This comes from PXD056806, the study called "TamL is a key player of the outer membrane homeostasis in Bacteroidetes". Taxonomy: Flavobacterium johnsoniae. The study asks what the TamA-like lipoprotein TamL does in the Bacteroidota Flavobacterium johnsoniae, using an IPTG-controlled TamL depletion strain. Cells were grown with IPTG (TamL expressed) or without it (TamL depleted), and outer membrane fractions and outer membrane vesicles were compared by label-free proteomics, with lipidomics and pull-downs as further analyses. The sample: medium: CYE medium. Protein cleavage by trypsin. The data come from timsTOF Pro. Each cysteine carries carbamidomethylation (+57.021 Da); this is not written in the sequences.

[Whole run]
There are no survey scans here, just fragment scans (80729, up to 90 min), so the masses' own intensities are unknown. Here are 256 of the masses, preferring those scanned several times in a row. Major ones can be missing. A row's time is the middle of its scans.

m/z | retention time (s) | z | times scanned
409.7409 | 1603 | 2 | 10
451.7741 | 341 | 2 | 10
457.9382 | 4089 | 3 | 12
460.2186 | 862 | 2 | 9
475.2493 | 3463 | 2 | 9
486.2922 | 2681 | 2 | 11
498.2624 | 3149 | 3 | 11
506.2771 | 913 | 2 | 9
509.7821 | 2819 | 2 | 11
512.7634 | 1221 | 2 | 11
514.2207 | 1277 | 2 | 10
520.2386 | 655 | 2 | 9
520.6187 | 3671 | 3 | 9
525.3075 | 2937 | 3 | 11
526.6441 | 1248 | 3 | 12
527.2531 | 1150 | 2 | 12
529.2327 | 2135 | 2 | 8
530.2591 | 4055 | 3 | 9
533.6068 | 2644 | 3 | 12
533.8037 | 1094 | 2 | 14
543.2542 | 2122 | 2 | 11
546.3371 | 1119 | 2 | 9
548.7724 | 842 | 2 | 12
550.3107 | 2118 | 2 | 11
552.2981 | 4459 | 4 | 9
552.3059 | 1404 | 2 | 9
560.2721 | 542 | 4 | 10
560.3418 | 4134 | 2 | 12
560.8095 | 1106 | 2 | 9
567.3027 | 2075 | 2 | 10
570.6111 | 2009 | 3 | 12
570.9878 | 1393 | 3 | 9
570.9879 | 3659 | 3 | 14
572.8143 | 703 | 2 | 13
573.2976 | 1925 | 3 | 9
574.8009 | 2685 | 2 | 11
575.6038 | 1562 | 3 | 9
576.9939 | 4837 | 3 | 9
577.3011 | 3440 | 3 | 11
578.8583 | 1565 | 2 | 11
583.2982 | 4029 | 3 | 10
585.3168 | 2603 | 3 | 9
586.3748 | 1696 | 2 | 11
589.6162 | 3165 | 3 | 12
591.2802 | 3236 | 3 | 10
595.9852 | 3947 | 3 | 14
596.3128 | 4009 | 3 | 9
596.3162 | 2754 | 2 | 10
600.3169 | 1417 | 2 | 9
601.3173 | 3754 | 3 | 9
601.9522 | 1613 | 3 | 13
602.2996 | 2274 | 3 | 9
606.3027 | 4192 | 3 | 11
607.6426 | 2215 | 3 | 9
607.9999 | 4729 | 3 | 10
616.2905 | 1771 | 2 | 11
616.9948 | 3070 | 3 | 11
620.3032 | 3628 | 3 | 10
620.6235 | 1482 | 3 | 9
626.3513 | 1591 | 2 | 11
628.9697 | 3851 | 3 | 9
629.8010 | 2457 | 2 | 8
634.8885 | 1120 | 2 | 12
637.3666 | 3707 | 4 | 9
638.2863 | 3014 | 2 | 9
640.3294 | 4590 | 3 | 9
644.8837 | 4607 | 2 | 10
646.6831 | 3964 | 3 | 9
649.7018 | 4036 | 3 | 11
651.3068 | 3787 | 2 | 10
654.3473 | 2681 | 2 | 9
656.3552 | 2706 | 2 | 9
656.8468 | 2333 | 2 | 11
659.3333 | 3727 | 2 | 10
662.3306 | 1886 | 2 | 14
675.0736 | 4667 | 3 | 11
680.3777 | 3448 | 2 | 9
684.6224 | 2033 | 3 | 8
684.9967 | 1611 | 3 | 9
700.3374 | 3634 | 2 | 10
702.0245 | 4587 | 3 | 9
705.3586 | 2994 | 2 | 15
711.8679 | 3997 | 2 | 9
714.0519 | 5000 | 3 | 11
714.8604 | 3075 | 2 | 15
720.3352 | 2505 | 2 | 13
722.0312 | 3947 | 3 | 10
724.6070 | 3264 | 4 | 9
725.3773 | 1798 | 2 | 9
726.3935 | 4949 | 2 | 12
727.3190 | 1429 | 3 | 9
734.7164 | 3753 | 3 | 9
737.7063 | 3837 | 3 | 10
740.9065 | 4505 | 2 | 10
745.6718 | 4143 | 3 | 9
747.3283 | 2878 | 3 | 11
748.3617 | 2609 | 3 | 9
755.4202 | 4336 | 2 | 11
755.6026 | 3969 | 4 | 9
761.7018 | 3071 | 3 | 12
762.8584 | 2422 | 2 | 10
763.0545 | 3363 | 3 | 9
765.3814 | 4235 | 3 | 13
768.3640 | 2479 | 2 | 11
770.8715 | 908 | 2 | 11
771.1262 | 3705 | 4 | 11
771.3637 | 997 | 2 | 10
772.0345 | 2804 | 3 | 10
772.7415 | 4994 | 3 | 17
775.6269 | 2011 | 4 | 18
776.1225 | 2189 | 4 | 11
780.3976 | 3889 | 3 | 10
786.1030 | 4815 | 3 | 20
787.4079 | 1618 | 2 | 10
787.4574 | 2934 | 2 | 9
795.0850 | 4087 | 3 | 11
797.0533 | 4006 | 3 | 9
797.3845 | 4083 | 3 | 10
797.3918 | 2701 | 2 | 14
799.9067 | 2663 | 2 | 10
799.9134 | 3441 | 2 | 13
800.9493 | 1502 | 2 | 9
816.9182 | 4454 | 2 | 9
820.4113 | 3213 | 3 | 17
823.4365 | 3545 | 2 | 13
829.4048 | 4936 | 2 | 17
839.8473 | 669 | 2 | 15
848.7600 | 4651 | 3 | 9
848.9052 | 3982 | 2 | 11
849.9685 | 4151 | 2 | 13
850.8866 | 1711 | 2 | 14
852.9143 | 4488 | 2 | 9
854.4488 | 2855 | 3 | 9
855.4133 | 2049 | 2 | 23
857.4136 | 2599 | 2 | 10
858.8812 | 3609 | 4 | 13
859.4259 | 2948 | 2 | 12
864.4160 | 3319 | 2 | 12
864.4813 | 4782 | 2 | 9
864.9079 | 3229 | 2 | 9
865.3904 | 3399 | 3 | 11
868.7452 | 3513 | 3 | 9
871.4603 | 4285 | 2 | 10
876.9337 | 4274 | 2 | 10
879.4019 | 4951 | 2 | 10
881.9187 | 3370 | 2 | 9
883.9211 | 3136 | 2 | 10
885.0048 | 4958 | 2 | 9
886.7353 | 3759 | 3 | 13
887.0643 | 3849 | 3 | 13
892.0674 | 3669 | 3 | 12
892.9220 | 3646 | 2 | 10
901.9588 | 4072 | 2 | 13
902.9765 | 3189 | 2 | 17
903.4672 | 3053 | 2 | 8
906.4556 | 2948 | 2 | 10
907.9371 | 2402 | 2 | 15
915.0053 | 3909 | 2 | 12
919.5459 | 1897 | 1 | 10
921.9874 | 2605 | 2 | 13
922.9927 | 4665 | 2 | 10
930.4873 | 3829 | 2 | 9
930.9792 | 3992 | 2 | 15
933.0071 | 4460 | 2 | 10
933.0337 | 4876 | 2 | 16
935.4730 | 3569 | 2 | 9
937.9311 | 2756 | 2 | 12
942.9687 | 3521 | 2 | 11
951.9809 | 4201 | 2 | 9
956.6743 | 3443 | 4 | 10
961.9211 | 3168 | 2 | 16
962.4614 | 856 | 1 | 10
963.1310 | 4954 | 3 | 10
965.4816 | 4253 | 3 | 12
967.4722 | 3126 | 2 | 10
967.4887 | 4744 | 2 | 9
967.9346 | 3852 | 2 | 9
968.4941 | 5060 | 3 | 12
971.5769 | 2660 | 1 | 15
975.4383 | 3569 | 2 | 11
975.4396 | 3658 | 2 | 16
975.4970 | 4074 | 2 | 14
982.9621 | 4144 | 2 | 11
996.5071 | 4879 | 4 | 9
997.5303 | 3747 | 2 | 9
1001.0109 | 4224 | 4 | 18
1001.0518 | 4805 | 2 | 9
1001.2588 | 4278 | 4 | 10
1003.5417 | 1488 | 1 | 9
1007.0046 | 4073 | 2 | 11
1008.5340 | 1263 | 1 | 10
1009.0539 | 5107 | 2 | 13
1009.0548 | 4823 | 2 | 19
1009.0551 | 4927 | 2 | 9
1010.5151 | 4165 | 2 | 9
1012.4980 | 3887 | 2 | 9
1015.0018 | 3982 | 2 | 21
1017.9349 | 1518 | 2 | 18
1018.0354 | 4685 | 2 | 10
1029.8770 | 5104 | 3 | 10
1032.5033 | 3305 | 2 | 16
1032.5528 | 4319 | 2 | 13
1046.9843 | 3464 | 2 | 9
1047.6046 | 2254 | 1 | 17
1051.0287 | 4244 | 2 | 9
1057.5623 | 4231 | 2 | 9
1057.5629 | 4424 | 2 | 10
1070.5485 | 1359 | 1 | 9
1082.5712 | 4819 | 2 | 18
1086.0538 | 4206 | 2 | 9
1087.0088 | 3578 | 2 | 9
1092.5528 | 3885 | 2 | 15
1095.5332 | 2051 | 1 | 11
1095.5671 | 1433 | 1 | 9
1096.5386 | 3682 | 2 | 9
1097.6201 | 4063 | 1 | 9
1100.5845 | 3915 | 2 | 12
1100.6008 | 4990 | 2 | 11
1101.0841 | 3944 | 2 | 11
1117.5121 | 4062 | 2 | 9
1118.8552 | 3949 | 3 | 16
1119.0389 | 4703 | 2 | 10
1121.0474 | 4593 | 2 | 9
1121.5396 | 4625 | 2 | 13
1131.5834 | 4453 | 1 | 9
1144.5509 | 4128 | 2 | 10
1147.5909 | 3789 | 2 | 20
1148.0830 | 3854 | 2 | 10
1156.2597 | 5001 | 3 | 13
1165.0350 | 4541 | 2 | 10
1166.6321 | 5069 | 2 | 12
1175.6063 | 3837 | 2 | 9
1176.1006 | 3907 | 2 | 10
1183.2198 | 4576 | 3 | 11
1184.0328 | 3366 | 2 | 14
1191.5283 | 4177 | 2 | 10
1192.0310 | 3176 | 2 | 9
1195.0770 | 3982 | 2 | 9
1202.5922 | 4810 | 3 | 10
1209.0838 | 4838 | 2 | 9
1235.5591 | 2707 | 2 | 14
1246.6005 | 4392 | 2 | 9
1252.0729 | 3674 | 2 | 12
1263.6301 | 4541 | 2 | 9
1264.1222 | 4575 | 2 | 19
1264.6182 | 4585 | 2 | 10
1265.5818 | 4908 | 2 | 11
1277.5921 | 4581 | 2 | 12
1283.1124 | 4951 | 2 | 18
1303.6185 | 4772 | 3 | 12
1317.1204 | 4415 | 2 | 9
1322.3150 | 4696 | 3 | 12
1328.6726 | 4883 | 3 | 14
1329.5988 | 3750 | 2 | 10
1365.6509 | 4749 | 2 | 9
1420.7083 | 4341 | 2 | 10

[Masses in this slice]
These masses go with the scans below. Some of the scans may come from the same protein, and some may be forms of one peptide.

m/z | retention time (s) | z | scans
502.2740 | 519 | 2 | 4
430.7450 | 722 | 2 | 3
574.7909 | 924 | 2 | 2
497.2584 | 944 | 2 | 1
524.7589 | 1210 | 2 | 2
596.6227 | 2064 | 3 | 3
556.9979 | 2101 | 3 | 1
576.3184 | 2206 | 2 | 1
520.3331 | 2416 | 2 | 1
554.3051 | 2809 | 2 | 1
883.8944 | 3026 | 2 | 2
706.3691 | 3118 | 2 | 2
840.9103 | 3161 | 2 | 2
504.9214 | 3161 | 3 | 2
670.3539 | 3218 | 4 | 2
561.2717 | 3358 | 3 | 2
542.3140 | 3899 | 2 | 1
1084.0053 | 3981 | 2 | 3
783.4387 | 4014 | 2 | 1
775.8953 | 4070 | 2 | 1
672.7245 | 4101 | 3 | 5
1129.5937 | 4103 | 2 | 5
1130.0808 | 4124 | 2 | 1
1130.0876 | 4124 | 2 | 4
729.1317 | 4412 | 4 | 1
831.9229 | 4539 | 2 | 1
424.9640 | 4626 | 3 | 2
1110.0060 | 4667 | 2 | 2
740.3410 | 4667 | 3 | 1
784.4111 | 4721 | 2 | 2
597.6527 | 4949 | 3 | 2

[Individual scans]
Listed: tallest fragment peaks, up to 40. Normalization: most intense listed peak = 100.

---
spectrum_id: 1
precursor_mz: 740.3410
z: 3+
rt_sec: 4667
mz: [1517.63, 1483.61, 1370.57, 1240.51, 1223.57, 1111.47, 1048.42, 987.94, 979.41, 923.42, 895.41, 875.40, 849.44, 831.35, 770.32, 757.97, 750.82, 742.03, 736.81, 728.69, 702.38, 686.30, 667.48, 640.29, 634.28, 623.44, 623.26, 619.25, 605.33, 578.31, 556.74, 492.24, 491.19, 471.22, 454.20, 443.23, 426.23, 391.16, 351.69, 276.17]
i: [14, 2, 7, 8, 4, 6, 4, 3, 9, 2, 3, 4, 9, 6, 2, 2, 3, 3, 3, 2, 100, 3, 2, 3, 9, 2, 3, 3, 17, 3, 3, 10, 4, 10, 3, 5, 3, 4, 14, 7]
Peak identities: 276.17 -> y2+ +TR, 492.24 -> y4+ +TD, 605.33 -> y5+ +I, 702.38 -> y6+ +P, 351.69 -> y6++, 849.44 -> y7+ +F, 1223.57 -> y10+ +MEN, 471.22 -> b5+, 634.28 -> b6+ +Y, 1370.57 -> b12+, 1517.63 -> b13+ +F, 831.35 -> b8-H2O+, 979.41 -> b9-NH3+, 391.16 -> int ENF
Proposed peptides:
1. GNEGLYNTFMENFPITDTR [90%]
Source protein: DNA-directed RNA polymerase subunit beta (rpoB, A5FIJ3)

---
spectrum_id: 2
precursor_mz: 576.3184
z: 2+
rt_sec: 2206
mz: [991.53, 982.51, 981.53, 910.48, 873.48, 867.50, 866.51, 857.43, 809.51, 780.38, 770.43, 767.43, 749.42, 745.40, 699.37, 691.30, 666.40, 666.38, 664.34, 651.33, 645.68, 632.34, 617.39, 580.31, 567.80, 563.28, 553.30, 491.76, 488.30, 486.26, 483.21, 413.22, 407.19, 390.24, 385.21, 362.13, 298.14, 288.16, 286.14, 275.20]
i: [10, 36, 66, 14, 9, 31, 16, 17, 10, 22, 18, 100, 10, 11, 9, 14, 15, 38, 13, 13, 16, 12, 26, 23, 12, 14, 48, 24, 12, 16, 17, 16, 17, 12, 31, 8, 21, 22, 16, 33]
Peak identities: 275.20 -> y2+ +KK, 390.24 -> y3+ +D, 553.30 -> y4+ +Y, 666.38 -> y5+ +L, 767.43 -> y6+ +T, 866.51 -> y7+ +V, 981.53 -> y8+ +D, 286.14 -> b3+ +GID, 385.21 -> b4+ +V, 486.26 -> b5+ +T, 749.42 -> y6-H2O+, 567.80 -> prec-NH3++, 407.19 -> int YDK
Proposed peptides:
1. GIDVTLYDKK [99%]
Source protein: LPS export ABC transporter protein LptC (SAMN05444388_101529, A0A1M5GRC0)

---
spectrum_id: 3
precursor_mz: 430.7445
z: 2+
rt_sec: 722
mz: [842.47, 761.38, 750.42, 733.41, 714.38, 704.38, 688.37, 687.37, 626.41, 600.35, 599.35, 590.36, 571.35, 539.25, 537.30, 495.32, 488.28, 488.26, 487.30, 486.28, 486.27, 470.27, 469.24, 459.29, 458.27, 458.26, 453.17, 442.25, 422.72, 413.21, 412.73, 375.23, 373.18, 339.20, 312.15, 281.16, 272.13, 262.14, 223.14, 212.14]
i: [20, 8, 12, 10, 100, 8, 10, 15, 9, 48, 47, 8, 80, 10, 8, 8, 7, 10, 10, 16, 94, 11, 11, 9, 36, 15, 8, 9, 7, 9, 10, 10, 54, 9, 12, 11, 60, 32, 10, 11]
Peak identities: 262.14 -> y2+ +DK, 375.23 -> y3+ +I, 704.38 -> y6+ +DTI, 272.13 -> b2+ +RD, 373.18 -> b3+ +T, 486.27 -> b4+ +I, 599.35 -> b5+ +I, 714.38 -> b6+ +D, 571.35 -> y5-H2O+, 469.24 -> b4-NH3+, 458.27 -> a4+
Proposed peptides:
1. RDTIIDK [98%]
Source protein: DNA-directed RNA polymerase subunit beta (rpoB, A5FIJ3)

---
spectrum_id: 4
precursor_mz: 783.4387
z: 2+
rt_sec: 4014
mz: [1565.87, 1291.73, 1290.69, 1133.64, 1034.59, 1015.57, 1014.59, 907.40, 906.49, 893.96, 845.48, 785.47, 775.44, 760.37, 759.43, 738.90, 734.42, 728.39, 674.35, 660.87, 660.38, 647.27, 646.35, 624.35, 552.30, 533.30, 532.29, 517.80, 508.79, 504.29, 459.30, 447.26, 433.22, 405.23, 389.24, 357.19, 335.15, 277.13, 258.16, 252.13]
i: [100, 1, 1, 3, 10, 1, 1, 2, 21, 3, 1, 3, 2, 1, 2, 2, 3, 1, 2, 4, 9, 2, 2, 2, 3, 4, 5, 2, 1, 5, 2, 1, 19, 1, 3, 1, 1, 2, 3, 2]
Peak identities: 389.24 -> y3+ +LEK, 552.30 -> y4+ +Y, 405.23 -> y7++ +SVA, 906.49 -> y8+ +P, 1034.59 -> y9+ +K, 517.80 -> y9++, 1133.64 -> y10+ +V, 433.22 -> b3+ +VFW, 532.29 -> b4+ +V, 660.38 -> b5+ +K, 1014.59 -> b9+, 508.79 -> y9-H2O++, 1565.87 -> prec+, 447.26 -> int VAYL
Proposed peptides:
1. VFWVKPSVAYLEK [99%]
Source protein: Glycosyltransferase Family 4 (SAMN05444388_105171, A0A1M5NYJ2)

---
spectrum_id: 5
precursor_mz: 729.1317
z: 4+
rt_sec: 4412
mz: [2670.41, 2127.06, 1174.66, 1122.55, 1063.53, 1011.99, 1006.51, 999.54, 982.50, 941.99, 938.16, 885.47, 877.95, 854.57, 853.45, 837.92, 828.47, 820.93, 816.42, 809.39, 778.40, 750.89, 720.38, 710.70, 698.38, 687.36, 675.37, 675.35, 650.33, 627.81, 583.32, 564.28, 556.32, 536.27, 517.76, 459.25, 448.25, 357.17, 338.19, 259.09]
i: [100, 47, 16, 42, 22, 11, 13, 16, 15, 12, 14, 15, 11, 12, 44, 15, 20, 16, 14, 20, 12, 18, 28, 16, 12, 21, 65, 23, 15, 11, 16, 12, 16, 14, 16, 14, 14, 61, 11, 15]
Peak identities: 675.37 -> y6+, 338.19 -> y6++, 459.25 -> y8++ +EI, 809.39 -> y14++, 687.36 -> y18+++, 2670.41 -> y23+, 357.17 -> b3+ +NEI, 698.38 -> b6+ +ILD, 1063.53 -> b18++, 583.32 -> b10-H2O++
Proposed peptides:
1. NEIILDRDTIIDKDNVEEIIDSNVK [90%]
Source protein: DNA-directed RNA polymerase subunit beta (rpoB, A5FIJ3)

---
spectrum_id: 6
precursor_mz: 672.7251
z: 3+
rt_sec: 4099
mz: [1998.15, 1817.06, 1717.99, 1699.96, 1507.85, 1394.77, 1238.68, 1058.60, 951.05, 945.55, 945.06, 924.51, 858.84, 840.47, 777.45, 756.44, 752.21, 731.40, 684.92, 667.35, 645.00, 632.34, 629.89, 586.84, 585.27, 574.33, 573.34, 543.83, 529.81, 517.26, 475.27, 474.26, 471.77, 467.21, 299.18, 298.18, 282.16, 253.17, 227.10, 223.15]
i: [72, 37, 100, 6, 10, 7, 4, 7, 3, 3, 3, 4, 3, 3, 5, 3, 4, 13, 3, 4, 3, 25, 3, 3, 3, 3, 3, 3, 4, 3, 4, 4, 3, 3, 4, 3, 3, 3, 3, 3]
Peak identities: 474.26 -> y4+, 632.34 -> y6+ +GT, 731.40 -> y7+ +V, 1238.68 -> y12+, 1394.77 -> y13+ +R, 1507.85 -> y14+ +I, 1717.99 -> y16+ +PL, 573.34 -> y16+++, 1817.06 -> y17+ +V, 586.84 -> b11++, 924.51 -> y9-NH3+, 1058.60 -> b10-NH3+, 529.81 -> b10-NH3++, 227.10 -> int PE
Proposed peptides:
1. QAVPLIRPEAPIVGTGLER [99%]
Source protein: DNA-directed RNA polymerase subunit beta (rpoB, A5FIJ3)

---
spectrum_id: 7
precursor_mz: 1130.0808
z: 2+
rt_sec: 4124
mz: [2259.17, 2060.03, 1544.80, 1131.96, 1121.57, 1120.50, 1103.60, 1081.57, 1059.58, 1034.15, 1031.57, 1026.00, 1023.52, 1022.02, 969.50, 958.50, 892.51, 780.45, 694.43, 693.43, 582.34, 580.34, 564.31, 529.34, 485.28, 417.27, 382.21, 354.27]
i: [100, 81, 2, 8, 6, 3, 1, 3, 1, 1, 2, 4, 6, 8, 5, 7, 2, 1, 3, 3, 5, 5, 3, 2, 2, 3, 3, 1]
Peak identities: 529.34 -> y5+, 958.50 -> y9+, 580.34 -> b6+, 693.43 -> b7+ +L, 1022.02 -> y20-H2O++, 1121.57 -> prec-NH3++
Proposed peptides:
1. VVPGQVLSEGYATQN[+0.9840]GELALGR [45%]
2. VVPGQVLSEGYATQ[+0.9840]NGELALGR [5%]
3. VVPGQVLSEGYATQNGELALGR as its M+1 isotope [5%]
Source protein: DNA-directed RNA polymerase subunit beta (rpoB, A5FIJ3), if the peptide is right

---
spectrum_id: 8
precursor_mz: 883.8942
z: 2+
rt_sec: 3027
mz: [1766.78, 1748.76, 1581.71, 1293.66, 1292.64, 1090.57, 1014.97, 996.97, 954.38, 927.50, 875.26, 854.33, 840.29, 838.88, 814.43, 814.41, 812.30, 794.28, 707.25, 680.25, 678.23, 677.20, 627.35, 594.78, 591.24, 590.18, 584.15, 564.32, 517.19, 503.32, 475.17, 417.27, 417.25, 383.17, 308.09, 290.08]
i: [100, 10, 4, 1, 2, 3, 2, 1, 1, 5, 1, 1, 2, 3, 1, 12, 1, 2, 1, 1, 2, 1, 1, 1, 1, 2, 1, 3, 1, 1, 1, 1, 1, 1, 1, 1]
Peak identities: 417.25 -> y3+ +NKR, 564.32 -> y4+ +F, 814.41 -> y6+ +SY, 927.50 -> y7+ +I, 1090.57 -> y8+ +Y, 1292.64 -> y10+ +DS, 1581.71 -> y12+ +CE, 475.17 -> b4+, 590.18 -> b5+ +D, 840.29 -> b7+ +SY, 1766.78 -> prec+
Proposed peptides:
1. NACEDSYISYFNKR [99%]
Source protein: Hypothetical lipoprotein (Fjoh_2151, A5FHZ5)

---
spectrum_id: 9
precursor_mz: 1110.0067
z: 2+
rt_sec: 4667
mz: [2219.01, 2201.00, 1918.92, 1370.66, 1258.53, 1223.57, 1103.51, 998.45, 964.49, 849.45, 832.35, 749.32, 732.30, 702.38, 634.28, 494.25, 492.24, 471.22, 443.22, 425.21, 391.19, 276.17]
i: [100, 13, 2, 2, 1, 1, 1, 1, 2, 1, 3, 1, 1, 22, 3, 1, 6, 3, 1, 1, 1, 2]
The same neutral mass as scan 1, at another charge and at about the same time. Recurring here: that scan's b5+, b6+, y2+, y4+, y6+, y7+ and y10+.
Peak identities: 276.17 -> y2+ +TR, 391.19 -> y3+ +D, 492.24 -> y4+ +T, 702.38 -> y6+ +PI, 849.45 -> y7+ +F, 1223.57 -> y10+ +MEN, 1370.66 -> y11+ +F, 1918.92 -> y16+, 471.22 -> b5+, 634.28 -> b6+ +Y, 832.35 -> b8-NH3+, 443.22 -> a5+, 2219.01 -> prec+
Proposed peptides:
1. GNEGLYNTFMENFPITDTR [99%]
Source protein: DNA-directed RNA polymerase subunit beta (rpoB, A5FIJ3)

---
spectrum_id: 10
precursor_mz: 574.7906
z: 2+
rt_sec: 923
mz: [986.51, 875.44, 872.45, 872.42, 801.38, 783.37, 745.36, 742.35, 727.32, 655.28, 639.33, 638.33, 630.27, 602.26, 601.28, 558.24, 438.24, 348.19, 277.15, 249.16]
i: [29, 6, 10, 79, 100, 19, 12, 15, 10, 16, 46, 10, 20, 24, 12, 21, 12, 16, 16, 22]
Peak identities: 438.24 -> y4+, 638.33 -> y6+ +AE, 801.38 -> y7+ +Y, 872.42 -> y8+ +A, 277.15 -> b2+ +YL, 348.19 -> b3+ +A, 783.37 -> y7-H2O+, 249.16 -> a2+
Proposed peptides:
1. YLAYAEGHPK [90%]
Source protein: DUF4369 domain-containing protein (SAMN05444388_107100, A0A1M5QN41)

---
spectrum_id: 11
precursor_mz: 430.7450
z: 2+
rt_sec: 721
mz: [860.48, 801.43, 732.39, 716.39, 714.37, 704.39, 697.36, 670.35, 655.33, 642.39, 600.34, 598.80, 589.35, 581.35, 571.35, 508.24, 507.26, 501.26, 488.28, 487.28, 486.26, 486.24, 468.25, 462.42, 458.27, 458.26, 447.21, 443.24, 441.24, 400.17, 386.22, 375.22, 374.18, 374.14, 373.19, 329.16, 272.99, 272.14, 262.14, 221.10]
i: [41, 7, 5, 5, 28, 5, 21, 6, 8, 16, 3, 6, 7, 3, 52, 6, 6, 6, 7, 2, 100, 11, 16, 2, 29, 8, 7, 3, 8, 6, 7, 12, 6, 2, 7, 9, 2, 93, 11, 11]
The same precursor as scan 3 and at about the same time. The peaks in common include that scan's b2+, b3+, b4+, b6+, y2+, y3+ and y6+.
Peak identities: 262.14 -> y2+ +DK, 375.22 -> y3+ +I, 589.35 -> y5+ +TI, 704.39 -> y6+ +D, 272.14 -> b2+ +RD, 373.19 -> b3+ +T, 486.26 -> b4+ +I, 714.37 -> b6+ +ID, 571.35 -> y5-H2O+, 581.35 -> b5-H2O+, 697.36 -> b6-NH3+, 458.27 -> a4+
Proposed peptides:
1. RDTIIDK [98%]
Source protein: DNA-directed RNA polymerase subunit beta (rpoB, A5FIJ3)

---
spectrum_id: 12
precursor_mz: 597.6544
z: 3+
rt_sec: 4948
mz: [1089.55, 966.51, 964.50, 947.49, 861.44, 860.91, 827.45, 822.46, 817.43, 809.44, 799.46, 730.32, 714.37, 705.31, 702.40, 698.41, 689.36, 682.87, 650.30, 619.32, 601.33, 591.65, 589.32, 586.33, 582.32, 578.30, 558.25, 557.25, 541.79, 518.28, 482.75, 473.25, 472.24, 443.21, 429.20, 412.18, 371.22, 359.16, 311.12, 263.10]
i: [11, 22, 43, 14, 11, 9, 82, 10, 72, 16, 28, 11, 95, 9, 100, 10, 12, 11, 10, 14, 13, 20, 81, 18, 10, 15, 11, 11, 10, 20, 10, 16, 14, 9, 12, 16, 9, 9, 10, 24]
Peak identities: 518.28 -> y4+, 589.32 -> y5+ +A, 702.40 -> y6+ +L, 817.43 -> y7+ +D, 964.50 -> y8+ +F, 482.75 -> y8++, 359.16 -> b3+ +DKD, 472.24 -> b4+ +I, 714.37 -> b6+ +LE, 827.45 -> b7+ +I, 1089.55 -> b9+ +FD, 371.22 -> y3-H2O+, 809.44 -> b7-H2O+, 799.46 -> a7+, 591.65 -> prec-H2O+++, 263.10 -> int FD, 429.20 -> int DLAE
Proposed peptides:
1. DKDILEIFDLAEEIK [99%]
Source protein: DNA-directed RNA polymerase subunit beta (rpoB, A5FIJ3)

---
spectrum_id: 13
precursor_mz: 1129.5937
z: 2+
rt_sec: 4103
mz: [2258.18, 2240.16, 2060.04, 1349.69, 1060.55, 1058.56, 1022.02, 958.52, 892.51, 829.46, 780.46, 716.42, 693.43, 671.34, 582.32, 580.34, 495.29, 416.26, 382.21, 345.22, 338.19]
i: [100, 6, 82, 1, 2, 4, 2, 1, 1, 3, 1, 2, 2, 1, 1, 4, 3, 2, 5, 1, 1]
Peak identities: 345.22 -> y3+ +LGR, 416.26 -> y4+ +A, 829.46 -> y8+, 1058.56 -> y10+ +TQ, 1349.69 -> y13+ +GYA, 2060.04 -> y20+, 580.34 -> b6+, 693.43 -> b7+ +L, 780.46 -> b8+ +S, 1022.02 -> y20-NH3++, 2258.18 -> prec+, 382.21 -> int VPGQ, 495.29 -> int PGQVL
Proposed peptides:
1. VVPGQVLSEGYATQNGELALGR [90%]
Source protein: DNA-directed RNA polymerase subunit beta (rpoB, A5FIJ3)

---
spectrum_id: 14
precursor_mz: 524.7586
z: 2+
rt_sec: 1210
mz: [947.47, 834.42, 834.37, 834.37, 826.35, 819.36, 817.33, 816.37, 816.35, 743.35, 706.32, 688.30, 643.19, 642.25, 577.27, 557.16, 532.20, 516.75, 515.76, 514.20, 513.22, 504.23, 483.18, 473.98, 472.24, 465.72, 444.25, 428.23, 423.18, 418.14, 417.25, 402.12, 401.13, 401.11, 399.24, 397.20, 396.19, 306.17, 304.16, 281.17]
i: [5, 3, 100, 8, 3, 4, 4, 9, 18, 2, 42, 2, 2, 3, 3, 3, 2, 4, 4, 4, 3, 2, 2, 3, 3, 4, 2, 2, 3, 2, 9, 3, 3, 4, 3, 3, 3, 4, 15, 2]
Peak identities: 304.16 -> y2+ +ER, 417.25 -> y3+ +I, 577.27 -> y4+ +C, 706.32 -> y5+ +E, 834.37 -> y6+ +Q, 947.47 -> y7+ +I, 472.24 -> b4+, 399.24 -> y3-H2O+, 688.30 -> y5-H2O+, 816.37 -> y6-H2O+, 465.72 -> y7-NH3++, 444.25 -> a4+, 515.76 -> prec-H2O++, 418.14 -> int QEC
Proposed peptides:
1. TIQECIER [99%]
Source protein: DNA-directed RNA polymerase subunit beta (rpoB, A5FIJ3)

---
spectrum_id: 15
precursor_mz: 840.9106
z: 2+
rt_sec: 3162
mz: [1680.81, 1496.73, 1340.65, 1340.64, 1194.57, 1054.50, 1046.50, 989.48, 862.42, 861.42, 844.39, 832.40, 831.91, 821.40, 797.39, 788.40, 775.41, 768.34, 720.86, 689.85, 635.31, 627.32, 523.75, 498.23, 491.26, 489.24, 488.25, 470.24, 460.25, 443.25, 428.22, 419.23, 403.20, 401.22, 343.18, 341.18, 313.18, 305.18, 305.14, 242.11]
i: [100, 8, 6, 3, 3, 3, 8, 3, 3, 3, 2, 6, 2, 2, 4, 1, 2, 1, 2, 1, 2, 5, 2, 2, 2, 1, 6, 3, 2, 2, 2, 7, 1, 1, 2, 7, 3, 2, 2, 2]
Peak identities: 305.18 -> y3+ +GTK, 419.23 -> y4+ +N, 627.32 -> y6+ +HA, 861.42 -> y8+ +SF, 989.48 -> y9+ +Q, 1046.50 -> y10+ +G, 523.75 -> y10++, 1340.64 -> y12+ +FF, 1496.73 -> y14+ +GV, 797.39 -> y15++ +P, 242.11 -> b3+ +SPG, 341.18 -> b4+ +V, 488.25 -> b5+ +F, 1054.50 -> b10+, 844.39 -> y8-NH3+, 470.24 -> b5-H2O+, 460.25 -> a5+, 831.91 -> prec-H2O++, 832.40 -> prec-NH3++, 1680.81 -> prec+, 862.42 -> y8+ isotope
Proposed peptides:
1. SPGVFFGQSFHANGTK [99%]
Source protein: DNA-directed RNA polymerase subunit beta (rpoB, A5FIJ3)

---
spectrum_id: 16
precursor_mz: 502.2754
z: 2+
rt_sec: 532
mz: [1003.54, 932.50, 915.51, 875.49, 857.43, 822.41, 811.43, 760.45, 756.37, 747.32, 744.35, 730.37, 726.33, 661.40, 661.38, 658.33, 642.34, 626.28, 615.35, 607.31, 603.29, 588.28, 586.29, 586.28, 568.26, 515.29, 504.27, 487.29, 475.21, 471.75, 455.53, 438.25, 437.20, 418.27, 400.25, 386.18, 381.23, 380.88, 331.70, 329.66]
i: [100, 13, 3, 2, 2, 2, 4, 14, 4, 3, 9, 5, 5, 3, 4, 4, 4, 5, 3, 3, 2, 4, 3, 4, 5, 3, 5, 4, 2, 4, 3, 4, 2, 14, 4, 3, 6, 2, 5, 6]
Peak identities: 418.27 -> y4+, 661.38 -> y6+ +KD, 760.45 -> y7+ +V, 875.49 -> y8+ +D, 438.25 -> y8++, 932.50 -> y9+ +G, 586.28 -> b6+, 744.35 -> b8+ +AS, 857.43 -> b9+ +L, 400.25 -> y4-H2O+, 515.29 -> y5-H2O+, 568.26 -> b6-H2O+, 726.33 -> b8-H2O+, 1003.54 -> prec+
Proposed peptides:
1. AGDVKDASLK [99%]
Source protein: DNA-directed RNA polymerase subunit beta (rpoB, A5FIJ3)

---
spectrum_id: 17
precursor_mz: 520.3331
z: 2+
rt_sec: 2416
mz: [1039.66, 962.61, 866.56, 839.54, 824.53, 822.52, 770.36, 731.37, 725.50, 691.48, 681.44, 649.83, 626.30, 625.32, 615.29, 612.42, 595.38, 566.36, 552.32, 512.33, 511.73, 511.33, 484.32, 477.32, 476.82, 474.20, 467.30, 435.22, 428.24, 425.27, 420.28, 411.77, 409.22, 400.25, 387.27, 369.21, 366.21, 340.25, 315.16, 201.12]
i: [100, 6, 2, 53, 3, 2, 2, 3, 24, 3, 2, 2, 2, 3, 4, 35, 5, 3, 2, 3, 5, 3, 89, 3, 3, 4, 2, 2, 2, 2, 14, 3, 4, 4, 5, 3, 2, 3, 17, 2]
Peak identities: 387.27 -> y3+ +IVR, 484.32 -> y4+ +P, 612.42 -> y5+ +K, 725.50 -> y6+ +L, 839.54 -> y7+ +N, 420.28 -> y7++, 476.82 -> y8++ +I, 201.12 -> b2+ +SI, 315.16 -> b3+ +N, 428.24 -> b4+ +L, 467.30 -> y4-NH3+, 595.38 -> y5-NH3+, 822.52 -> y7-NH3+, 411.77 -> y7-NH3++, 400.25 -> a4+, 511.33 -> prec-H2O++, 1039.66 -> prec+
Proposed peptides:
1. SINLKPIVR [99%]
Source protein: DNA-directed RNA polymerase subunit beta (rpoB, A5FIJ3)

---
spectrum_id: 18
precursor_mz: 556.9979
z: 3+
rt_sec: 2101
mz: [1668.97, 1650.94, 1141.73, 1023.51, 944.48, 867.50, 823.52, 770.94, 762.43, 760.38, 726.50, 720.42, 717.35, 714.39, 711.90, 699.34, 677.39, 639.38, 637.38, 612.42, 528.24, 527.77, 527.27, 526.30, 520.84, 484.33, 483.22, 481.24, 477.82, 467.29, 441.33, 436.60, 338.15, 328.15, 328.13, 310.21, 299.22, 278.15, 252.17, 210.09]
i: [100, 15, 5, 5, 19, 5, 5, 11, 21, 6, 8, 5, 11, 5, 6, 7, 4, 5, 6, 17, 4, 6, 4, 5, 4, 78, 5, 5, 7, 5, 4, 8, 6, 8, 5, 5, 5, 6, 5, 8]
Relative to scan 17, the neutral mass is about 629.32 Da heavier. Shared peaks include scan 17's y4+ and y5+. Shifted by that mass: that scan's b3+ to 944.48 (b9+ here).
Peak identities: 484.33 -> y4+, 612.42 -> y5+ +K, 720.42 -> y13++, 770.94 -> y14++ +T, 717.35 -> b7+, 944.48 -> b9+ +IN, 762.43 -> y14-NH3++, 1668.97 -> prec+
Proposed peptides:
1. KTNQGTSINLKPIVR [90%]
Source protein: DNA-directed RNA polymerase subunit beta (rpoB, A5FIJ3)

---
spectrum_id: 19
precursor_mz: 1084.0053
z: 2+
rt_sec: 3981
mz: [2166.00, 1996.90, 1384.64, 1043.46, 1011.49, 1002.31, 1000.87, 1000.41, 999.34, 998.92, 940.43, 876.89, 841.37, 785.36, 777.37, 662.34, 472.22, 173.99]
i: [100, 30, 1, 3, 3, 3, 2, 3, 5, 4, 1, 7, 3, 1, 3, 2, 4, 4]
Peak identities: 662.34 -> y6+, 777.37 -> y7+ +D, 940.43 -> y8+ +Y, 876.89 -> y15++, 1996.90 -> y17+ +PF
Proposed peptides:
1. AVPFPNNEQMVYDTGEDLK [90%]
Source protein: Hypothetical lipoprotein (Fjoh_2151, A5FHZ5)

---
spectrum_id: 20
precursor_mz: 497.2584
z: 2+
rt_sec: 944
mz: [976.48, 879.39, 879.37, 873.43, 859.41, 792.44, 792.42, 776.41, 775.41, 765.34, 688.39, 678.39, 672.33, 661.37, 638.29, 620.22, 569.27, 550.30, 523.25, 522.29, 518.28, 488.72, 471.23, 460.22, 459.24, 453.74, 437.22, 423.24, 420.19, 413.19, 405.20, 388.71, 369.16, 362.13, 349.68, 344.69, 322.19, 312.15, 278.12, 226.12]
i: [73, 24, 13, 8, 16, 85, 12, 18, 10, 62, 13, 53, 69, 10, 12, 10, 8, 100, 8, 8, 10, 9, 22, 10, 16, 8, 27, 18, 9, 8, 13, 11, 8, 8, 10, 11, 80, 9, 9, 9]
Peak identities: 322.19 -> y2+ +FR, 437.22 -> y3+ +D, 550.30 -> y4+ +L, 678.39 -> y5+ +K, 792.44 -> y6+ +N, 453.74 -> y7++ +N, 672.33 -> b6+, 420.19 -> y3-NH3+, 661.37 -> y5-NH3+, 775.41 -> y6-NH3+
Proposed peptides:
1. SNNKLDFR [99%]
Source protein: Hypothetical lipoprotein (Fjoh_2151, A5FHZ5)
Likely co-fragmented peptide: LNSCLEEK (2+, m/z 496.74): 405.20 -> y3+, 518.28 -> y4+, 765.34 -> y6+, 879.39 -> y7+

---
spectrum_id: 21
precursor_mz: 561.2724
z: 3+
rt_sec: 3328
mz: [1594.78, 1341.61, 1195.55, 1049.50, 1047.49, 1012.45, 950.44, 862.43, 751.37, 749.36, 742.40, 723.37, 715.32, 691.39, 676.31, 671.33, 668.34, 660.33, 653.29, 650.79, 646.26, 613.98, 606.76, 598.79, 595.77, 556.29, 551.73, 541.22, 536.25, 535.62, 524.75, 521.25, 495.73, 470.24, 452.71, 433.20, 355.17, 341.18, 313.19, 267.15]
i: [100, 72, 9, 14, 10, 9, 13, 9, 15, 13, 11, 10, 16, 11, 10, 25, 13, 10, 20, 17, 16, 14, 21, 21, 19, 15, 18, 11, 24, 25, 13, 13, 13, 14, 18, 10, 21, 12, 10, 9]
Peak identities: none
Proposed peptides: unassigned

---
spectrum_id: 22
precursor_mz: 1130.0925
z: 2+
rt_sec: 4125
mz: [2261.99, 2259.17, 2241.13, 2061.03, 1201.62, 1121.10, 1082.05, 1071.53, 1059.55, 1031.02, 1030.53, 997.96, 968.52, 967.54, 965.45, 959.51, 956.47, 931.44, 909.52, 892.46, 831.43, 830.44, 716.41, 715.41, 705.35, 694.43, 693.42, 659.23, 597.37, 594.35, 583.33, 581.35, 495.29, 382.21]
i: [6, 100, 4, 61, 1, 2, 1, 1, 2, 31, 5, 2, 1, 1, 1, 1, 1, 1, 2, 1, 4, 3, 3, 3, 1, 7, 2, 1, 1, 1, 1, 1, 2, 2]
Against scan 13, this peptide measures about 1.00 Da heavier. Recurring here: scan 13's b7+. Moved by the same mass: that scan's y8+ to 830.44, y10+ to 1059.55, y20+ to 2061.03.
Peak identities: 715.41 -> y7+, 830.44 -> y8+ +N[+0.9840], 1059.55 -> y10+ +TQ, 2061.03 -> y20+, 1031.02 -> y20++, 693.42 -> b7+, 909.52 -> b9+ +SE, 1071.53 -> y21-H2O++, 2259.17 -> prec+, 382.21 -> int VPGQ
Proposed peptides:
1. VVPGQVLSEGYATQN[+0.9840]GELALGR [85%]
Source protein: DNA-directed RNA polymerase subunit beta (rpoB, A5FIJ3)

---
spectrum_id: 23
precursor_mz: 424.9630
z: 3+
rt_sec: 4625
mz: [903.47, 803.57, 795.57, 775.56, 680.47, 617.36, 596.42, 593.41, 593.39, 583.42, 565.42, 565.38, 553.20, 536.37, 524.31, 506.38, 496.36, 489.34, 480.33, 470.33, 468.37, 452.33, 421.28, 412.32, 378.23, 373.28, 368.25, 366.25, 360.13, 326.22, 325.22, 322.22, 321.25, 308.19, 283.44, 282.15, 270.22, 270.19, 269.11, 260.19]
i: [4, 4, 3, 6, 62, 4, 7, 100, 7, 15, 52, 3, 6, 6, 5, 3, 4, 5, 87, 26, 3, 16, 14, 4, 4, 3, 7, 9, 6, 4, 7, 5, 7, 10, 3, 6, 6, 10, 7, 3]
Peak identities: 260.19 -> y2+ +LK, 373.28 -> y3+ +L, 470.33 -> y4+ +P, 583.42 -> y5+ +L, 680.47 -> y6+ +P, 270.19 -> b2+ +IR, 480.33 -> b4+ +PL, 593.41 -> b5+ +L, 565.42 -> a5+, 421.28 -> int PLLP
Proposed peptides:
1. IRPLLPLPLLK [99%]
Source protein: Hypothetical lipoprotein (Fjoh_2151, A5FHZ5)

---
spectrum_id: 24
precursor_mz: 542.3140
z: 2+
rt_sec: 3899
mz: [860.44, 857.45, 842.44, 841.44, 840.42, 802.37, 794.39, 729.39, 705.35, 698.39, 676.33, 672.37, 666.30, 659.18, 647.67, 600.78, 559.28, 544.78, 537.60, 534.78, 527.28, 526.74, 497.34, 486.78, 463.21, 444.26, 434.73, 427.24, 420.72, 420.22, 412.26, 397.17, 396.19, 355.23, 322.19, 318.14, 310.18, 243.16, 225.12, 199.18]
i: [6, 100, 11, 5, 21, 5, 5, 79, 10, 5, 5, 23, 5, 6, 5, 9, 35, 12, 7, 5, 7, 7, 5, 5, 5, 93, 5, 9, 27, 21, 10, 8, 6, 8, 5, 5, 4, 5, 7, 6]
Peak identities: 444.26 -> y4+, 559.28 -> y5+ +D, 672.37 -> y6+ +L, 729.39 -> y7+ +G, 857.45 -> y8+ +Q, 355.23 -> b3+ +ILQ, 412.26 -> b4+ +G, 840.42 -> y8-NH3+, 420.22 -> y8-H2O++, 199.18 -> a2+
Proposed peptides:
1. ILQGLDPATR [99%]
Source protein: DUF4369 domain-containing protein (SAMN05444388_107100, A0A1M5QN41)

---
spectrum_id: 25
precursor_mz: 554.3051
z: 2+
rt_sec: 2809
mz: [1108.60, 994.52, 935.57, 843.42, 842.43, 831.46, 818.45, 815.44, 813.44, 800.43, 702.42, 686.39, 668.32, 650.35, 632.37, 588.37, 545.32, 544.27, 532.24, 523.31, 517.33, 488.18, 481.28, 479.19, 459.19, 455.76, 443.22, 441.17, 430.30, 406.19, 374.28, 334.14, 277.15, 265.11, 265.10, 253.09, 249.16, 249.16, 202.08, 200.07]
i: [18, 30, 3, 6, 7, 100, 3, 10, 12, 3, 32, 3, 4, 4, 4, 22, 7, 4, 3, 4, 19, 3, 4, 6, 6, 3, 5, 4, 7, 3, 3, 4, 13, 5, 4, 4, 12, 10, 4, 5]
Peak identities: 430.30 -> y4+, 517.33 -> y5+ +S, 588.37 -> y6+ +A, 702.42 -> y7+ +N, 831.46 -> y8+ +E, 994.52 -> y9+ +Y, 277.15 -> b2+ +LY, 813.44 -> y8-H2O+, 249.16 -> a2+
Proposed peptides:
1. LYENASGLLK [99%]
Source protein: Hypothetical lipoprotein (Fjoh_2151, A5FHZ5)

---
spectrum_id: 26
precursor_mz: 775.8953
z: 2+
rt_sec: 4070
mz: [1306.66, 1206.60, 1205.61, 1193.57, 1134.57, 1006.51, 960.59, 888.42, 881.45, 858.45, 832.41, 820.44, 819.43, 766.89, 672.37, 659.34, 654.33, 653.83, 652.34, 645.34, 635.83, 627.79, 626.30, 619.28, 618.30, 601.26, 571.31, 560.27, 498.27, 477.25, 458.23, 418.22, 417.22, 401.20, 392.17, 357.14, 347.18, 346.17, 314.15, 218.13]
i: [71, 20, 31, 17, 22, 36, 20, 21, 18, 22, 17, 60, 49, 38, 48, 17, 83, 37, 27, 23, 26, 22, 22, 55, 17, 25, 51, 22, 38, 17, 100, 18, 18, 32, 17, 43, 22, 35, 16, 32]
Peak identities: 458.23 -> y4+, 571.31 -> y5+ +I, 672.37 -> y6+ +T, 819.43 -> y7+ +F, 1134.57 -> y10+ +SDI, 1205.61 -> y11+ +A, 1306.66 -> y12+ +T, 653.83 -> y12++, 346.17 -> b3+ +MIT, 417.22 -> b4+ +A, 619.28 -> b6+ +SD, 601.26 -> b6-H2O+, 766.89 -> prec-H2O++
Proposed peptides:
1. MITASDIFTISSHK [99%]
Source protein: Acyl-protein synthetase, LuxE (SAMN05444388_11170, A0A1M5TCK5)

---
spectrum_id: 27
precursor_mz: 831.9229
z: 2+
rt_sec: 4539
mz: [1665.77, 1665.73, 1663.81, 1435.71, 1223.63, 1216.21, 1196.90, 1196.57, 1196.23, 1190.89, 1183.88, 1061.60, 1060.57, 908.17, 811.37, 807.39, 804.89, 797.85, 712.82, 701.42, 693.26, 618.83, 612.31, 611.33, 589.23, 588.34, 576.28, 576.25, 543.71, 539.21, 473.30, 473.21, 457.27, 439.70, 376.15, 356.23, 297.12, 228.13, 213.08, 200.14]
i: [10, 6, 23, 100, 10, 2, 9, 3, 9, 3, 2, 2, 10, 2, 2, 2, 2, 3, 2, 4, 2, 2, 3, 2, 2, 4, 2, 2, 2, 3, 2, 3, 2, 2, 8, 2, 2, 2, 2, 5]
Peak identities: 473.30 -> y4+, 588.34 -> y5+ +D, 701.42 -> y6+ +L, 1060.57 -> y9+ +PDF, 1223.63 -> y10+ +Y, 612.31 -> y10++, 1435.71 -> y12+ +PD, 228.13 -> b2+ +NI, 356.23 -> y3-H2O+, 200.14 -> a2+, 213.08 -> int PD, 376.15 -> int PDY
Proposed peptides:
1. NIPDYPDFLDVQVK [90%]
Source protein: DNA-directed RNA polymerase subunit beta (rpoB, A5FIJ3)

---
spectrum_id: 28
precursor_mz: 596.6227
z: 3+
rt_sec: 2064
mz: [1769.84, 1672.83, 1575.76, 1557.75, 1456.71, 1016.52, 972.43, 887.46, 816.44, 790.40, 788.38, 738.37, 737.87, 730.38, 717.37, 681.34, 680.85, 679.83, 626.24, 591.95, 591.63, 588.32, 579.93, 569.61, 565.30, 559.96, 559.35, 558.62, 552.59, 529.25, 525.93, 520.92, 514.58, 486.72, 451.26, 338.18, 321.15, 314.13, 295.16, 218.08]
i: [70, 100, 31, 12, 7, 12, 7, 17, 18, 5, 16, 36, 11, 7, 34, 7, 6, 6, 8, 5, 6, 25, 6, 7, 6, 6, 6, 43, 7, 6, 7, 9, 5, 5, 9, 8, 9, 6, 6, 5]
Peak identities: 338.18 -> y2+ +YR, 451.26 -> y3+ +I, 588.32 -> y4+ +H, 717.37 -> y5+ +E, 816.44 -> y6+ +V, 887.46 -> y7+ +A, 1016.52 -> y8+ +E, 680.85 -> y11++ +SEK, 737.87 -> y12++ +N, 1575.76 -> y13+ +T, 788.38 -> y13++, 525.93 -> y13+++, 1672.83 -> y14+ +P, 314.13 -> b3+ +DPT, 972.43 -> b9+, 486.72 -> b9++, 321.15 -> y2-NH3+, 1456.71 -> y12-H2O+, 1557.75 -> y13-H2O+, 626.24 -> b6-H2O+, 681.34 -> y11++ isotope
Proposed peptides:
1. DPTNSEKEAVEHIYR [99%]
Source protein: DNA-directed RNA polymerase subunit beta (rpoB, A5FIJ3)

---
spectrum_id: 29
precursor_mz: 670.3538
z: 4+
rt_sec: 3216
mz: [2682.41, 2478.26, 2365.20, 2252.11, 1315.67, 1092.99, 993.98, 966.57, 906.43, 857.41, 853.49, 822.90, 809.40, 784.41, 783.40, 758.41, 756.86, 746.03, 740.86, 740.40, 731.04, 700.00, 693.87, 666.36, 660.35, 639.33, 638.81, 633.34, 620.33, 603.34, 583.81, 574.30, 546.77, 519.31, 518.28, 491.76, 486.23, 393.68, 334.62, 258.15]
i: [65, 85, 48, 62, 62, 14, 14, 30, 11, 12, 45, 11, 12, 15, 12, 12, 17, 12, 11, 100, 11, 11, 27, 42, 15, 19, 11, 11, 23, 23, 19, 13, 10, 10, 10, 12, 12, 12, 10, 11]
Peak identities: 603.34 -> y5+, 740.40 -> y6+ +H, 853.49 -> y7+ +I, 966.57 -> y8+ +I, 519.31 -> y9++ +A, 1315.67 -> y11+ +DY, 693.87 -> y12++ +A, 993.98 -> y17++, 2252.11 -> y19+ +HK, 2365.20 -> y20+ +L, 2478.26 -> y21+ +L, 258.15 -> y2-NH3+, 574.30 -> b10-NH3++
Proposed peptides:
1. SILLHKEDNNQADYAIIHNTLQK [99%]
Source protein: DNA-directed RNA polymerase subunit beta (rpoB, A5FIJ3)

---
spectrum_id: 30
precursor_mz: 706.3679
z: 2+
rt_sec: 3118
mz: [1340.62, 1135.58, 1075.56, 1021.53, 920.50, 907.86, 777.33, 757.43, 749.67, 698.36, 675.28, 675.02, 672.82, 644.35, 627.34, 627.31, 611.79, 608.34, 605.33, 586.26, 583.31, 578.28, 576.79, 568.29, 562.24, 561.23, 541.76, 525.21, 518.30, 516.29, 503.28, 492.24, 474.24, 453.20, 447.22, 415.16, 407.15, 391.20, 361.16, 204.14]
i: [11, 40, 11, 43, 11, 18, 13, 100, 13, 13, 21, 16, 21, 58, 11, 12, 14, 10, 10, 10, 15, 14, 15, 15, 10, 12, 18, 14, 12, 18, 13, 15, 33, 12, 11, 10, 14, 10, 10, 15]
Peak identities: 516.29 -> y4+, 644.35 -> y5+ +Q, 757.43 -> y6+ +L, 920.50 -> y7+ +Y, 1021.53 -> y8+ +T, 1135.58 -> y9+ +N, 568.29 -> y9++, 391.20 -> b3+ +IYN, 492.24 -> b4+ +T, 627.31 -> y5-NH3+, 474.24 -> b4-H2O+, 518.30 -> int YLQL
Proposed peptides:
1. IYNTYLQLNNR [99%]
Source protein: Hypothetical lipoprotein (Fjoh_2151, A5FHZ5)

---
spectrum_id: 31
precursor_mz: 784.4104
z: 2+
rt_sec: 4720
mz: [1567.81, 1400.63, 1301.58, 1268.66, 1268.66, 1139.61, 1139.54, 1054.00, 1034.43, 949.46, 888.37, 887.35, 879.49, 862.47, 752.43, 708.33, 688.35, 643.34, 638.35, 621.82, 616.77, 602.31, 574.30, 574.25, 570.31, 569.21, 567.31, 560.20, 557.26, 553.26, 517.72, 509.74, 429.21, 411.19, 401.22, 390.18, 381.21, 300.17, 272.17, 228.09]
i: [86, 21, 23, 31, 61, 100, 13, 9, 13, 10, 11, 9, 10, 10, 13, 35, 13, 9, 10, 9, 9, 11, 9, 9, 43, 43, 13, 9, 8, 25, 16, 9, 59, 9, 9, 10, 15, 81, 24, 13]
Peak identities: 381.21 -> y3+ +FSK, 567.31 -> y5+ +SV, 638.35 -> y6+ +A, 879.49 -> y8+ +QL, 1139.61 -> y10+ +PY, 570.31 -> y10++, 1268.66 -> y11+ +E, 300.17 -> b2+ +IW, 429.21 -> b3+ +E, 862.47 -> y8-NH3+, 272.17 -> a2+, 401.22 -> a3+, 1567.81 -> prec+
Proposed peptides:
1. IWEPYQLASVFSK [99%]
Source protein: Glycosyltransferase Family 4 (SAMN05444388_105171, A0A1M5NYJ2)

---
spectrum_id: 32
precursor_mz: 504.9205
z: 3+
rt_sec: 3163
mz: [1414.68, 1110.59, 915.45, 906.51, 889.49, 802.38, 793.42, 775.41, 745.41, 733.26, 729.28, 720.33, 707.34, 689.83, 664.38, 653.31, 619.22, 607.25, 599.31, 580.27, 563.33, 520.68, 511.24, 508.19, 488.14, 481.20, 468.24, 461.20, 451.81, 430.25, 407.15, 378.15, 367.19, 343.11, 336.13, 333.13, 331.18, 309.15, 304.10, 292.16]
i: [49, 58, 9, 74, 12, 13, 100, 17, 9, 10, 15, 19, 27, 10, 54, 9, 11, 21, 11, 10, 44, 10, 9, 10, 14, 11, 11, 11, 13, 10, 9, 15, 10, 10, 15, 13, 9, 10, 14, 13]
Peak identities: 563.33 -> y4+, 664.38 -> y5+ +T, 793.42 -> y6+ +E, 906.51 -> y7+ +I, 1110.59 -> y9+ +GF, 707.34 -> y12++ +N[+0.9840]GM, 607.25 -> b6+, 720.33 -> b7+ +I, 775.41 -> y6-H2O+, 889.49 -> y7-NH3+, 304.10 -> int N[+0.9840]GM
Proposed peptides:
1. VN[+0.9840]GMGFIETPYRK [95%]
Source protein: DNA-directed RNA polymerase subunit beta (rpoB, A5FIJ3)

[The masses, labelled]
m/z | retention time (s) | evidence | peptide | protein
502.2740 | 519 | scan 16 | AGDVKDASLK | rpoB
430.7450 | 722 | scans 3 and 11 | RDTIIDK | rpoB
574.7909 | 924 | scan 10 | YLAYAEGHPK | DUF4369 domain-containing protein (A0A1M5QN41)
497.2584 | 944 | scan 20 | SNNKLDFR | Hypothetical lipoprotein (A5FHZ5)
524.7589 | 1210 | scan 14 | TIQECIER | rpoB
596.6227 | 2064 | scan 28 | DPTNSEKEAVEHIYR | rpoB
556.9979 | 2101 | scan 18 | KTNQGTSINLKPIVR | rpoB
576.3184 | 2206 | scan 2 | GIDVTLYDKK | LPS export ABC transporter protein LptC (A0A1M5GRC0)
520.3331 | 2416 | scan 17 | SINLKPIVR | rpoB
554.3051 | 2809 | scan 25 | LYENASGLLK | Hypothetical lipoprotein (A5FHZ5)
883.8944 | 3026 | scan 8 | NACEDSYISYFNKR | Hypothetical lipoprotein (A5FHZ5)
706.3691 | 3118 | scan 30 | IYNTYLQLNNR | Hypothetical lipoprotein (A5FHZ5)
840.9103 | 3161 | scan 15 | SPGVFFGQSFHANGTK | rpoB
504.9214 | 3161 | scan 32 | VN[+0.9840]GMGFIETPYRK | rpoB
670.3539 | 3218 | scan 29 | SILLHKEDNNQADYAIIHNTLQK | rpoB
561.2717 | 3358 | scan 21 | unlabelled | -
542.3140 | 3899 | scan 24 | ILQGLDPATR | DUF4369 domain-containing protein (A0A1M5QN41)
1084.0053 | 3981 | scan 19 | AVPFPNNEQMVYDTGEDLK | Hypothetical lipoprotein (A5FHZ5)
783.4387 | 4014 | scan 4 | VFWVKPSVAYLEK | Glycosyltransferase Family 4 (A0A1M5NYJ2)
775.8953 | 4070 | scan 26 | MITASDIFTISSHK | Acyl-protein synthetase, LuxE (A0A1M5TCK5)
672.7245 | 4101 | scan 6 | QAVPLIRPEAPIVGTGLER | rpoB
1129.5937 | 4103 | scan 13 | VVPGQVLSEGYATQNGELALGR | rpoB
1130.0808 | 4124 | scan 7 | VVPGQVLSEGYATQN[+0.9840]GELALGR (only a guess) | rpoB, if the peptide is right
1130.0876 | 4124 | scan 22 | VVPGQVLSEGYATQN[+0.9840]GELALGR | rpoB
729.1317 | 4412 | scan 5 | NEIILDRDTIIDKDNVEEIIDSNVK | rpoB
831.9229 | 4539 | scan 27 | NIPDYPDFLDVQVK | rpoB
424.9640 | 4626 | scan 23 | IRPLLPLPLLK | Hypothetical lipoprotein (A5FHZ5)
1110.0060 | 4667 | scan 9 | GNEGLYNTFMENFPITDTR | rpoB
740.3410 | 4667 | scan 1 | GNEGLYNTFMENFPITDTR | rpoB
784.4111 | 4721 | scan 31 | IWEPYQLASVFSK | Glycosyltransferase Family 4 (A0A1M5NYJ2)
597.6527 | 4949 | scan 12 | DKDILEIFDLAEEIK | rpoB

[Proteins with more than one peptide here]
- Scans 1, 3, 5, 6, 9, 11, 12, 13, 14, 15, 16, 17, 18, 22, 27, 28, 29 and 32: 15 peptides of DNA-directed RNA polymerase subunit beta (rpoB, A5FIJ3). These scans cover residues 16-29, 45-63, 81-88, 149-164, 212-226, 266-328, 541-553, 650-668, 723-737, 742-763 and 875-884 of its 1270 residues. Scan 7 may belong here too.
- Scans 4 and 31: 2 peptides of Glycosyltransferase Family 4 (SAMN05444388_105171, A0A1M5NYJ2). These scans cover residues 70-82 and 120-132 of its 427 residues.
- Scans 8, 19, 20, 23, 25 and 30: 6 peptides of Hypothetical lipoprotein (Fjoh_2151, A5FHZ5). These scans cover residues 89-99, 103-113, 140-157 and 349-381 of its 395 residues.
- Scans 10 and 24: 2 peptides of DUF4369 domain-containing protein (SAMN05444388_107100, A0A1M5QN41). These scans cover residues 41-50 and 179-188 of its 253 residues.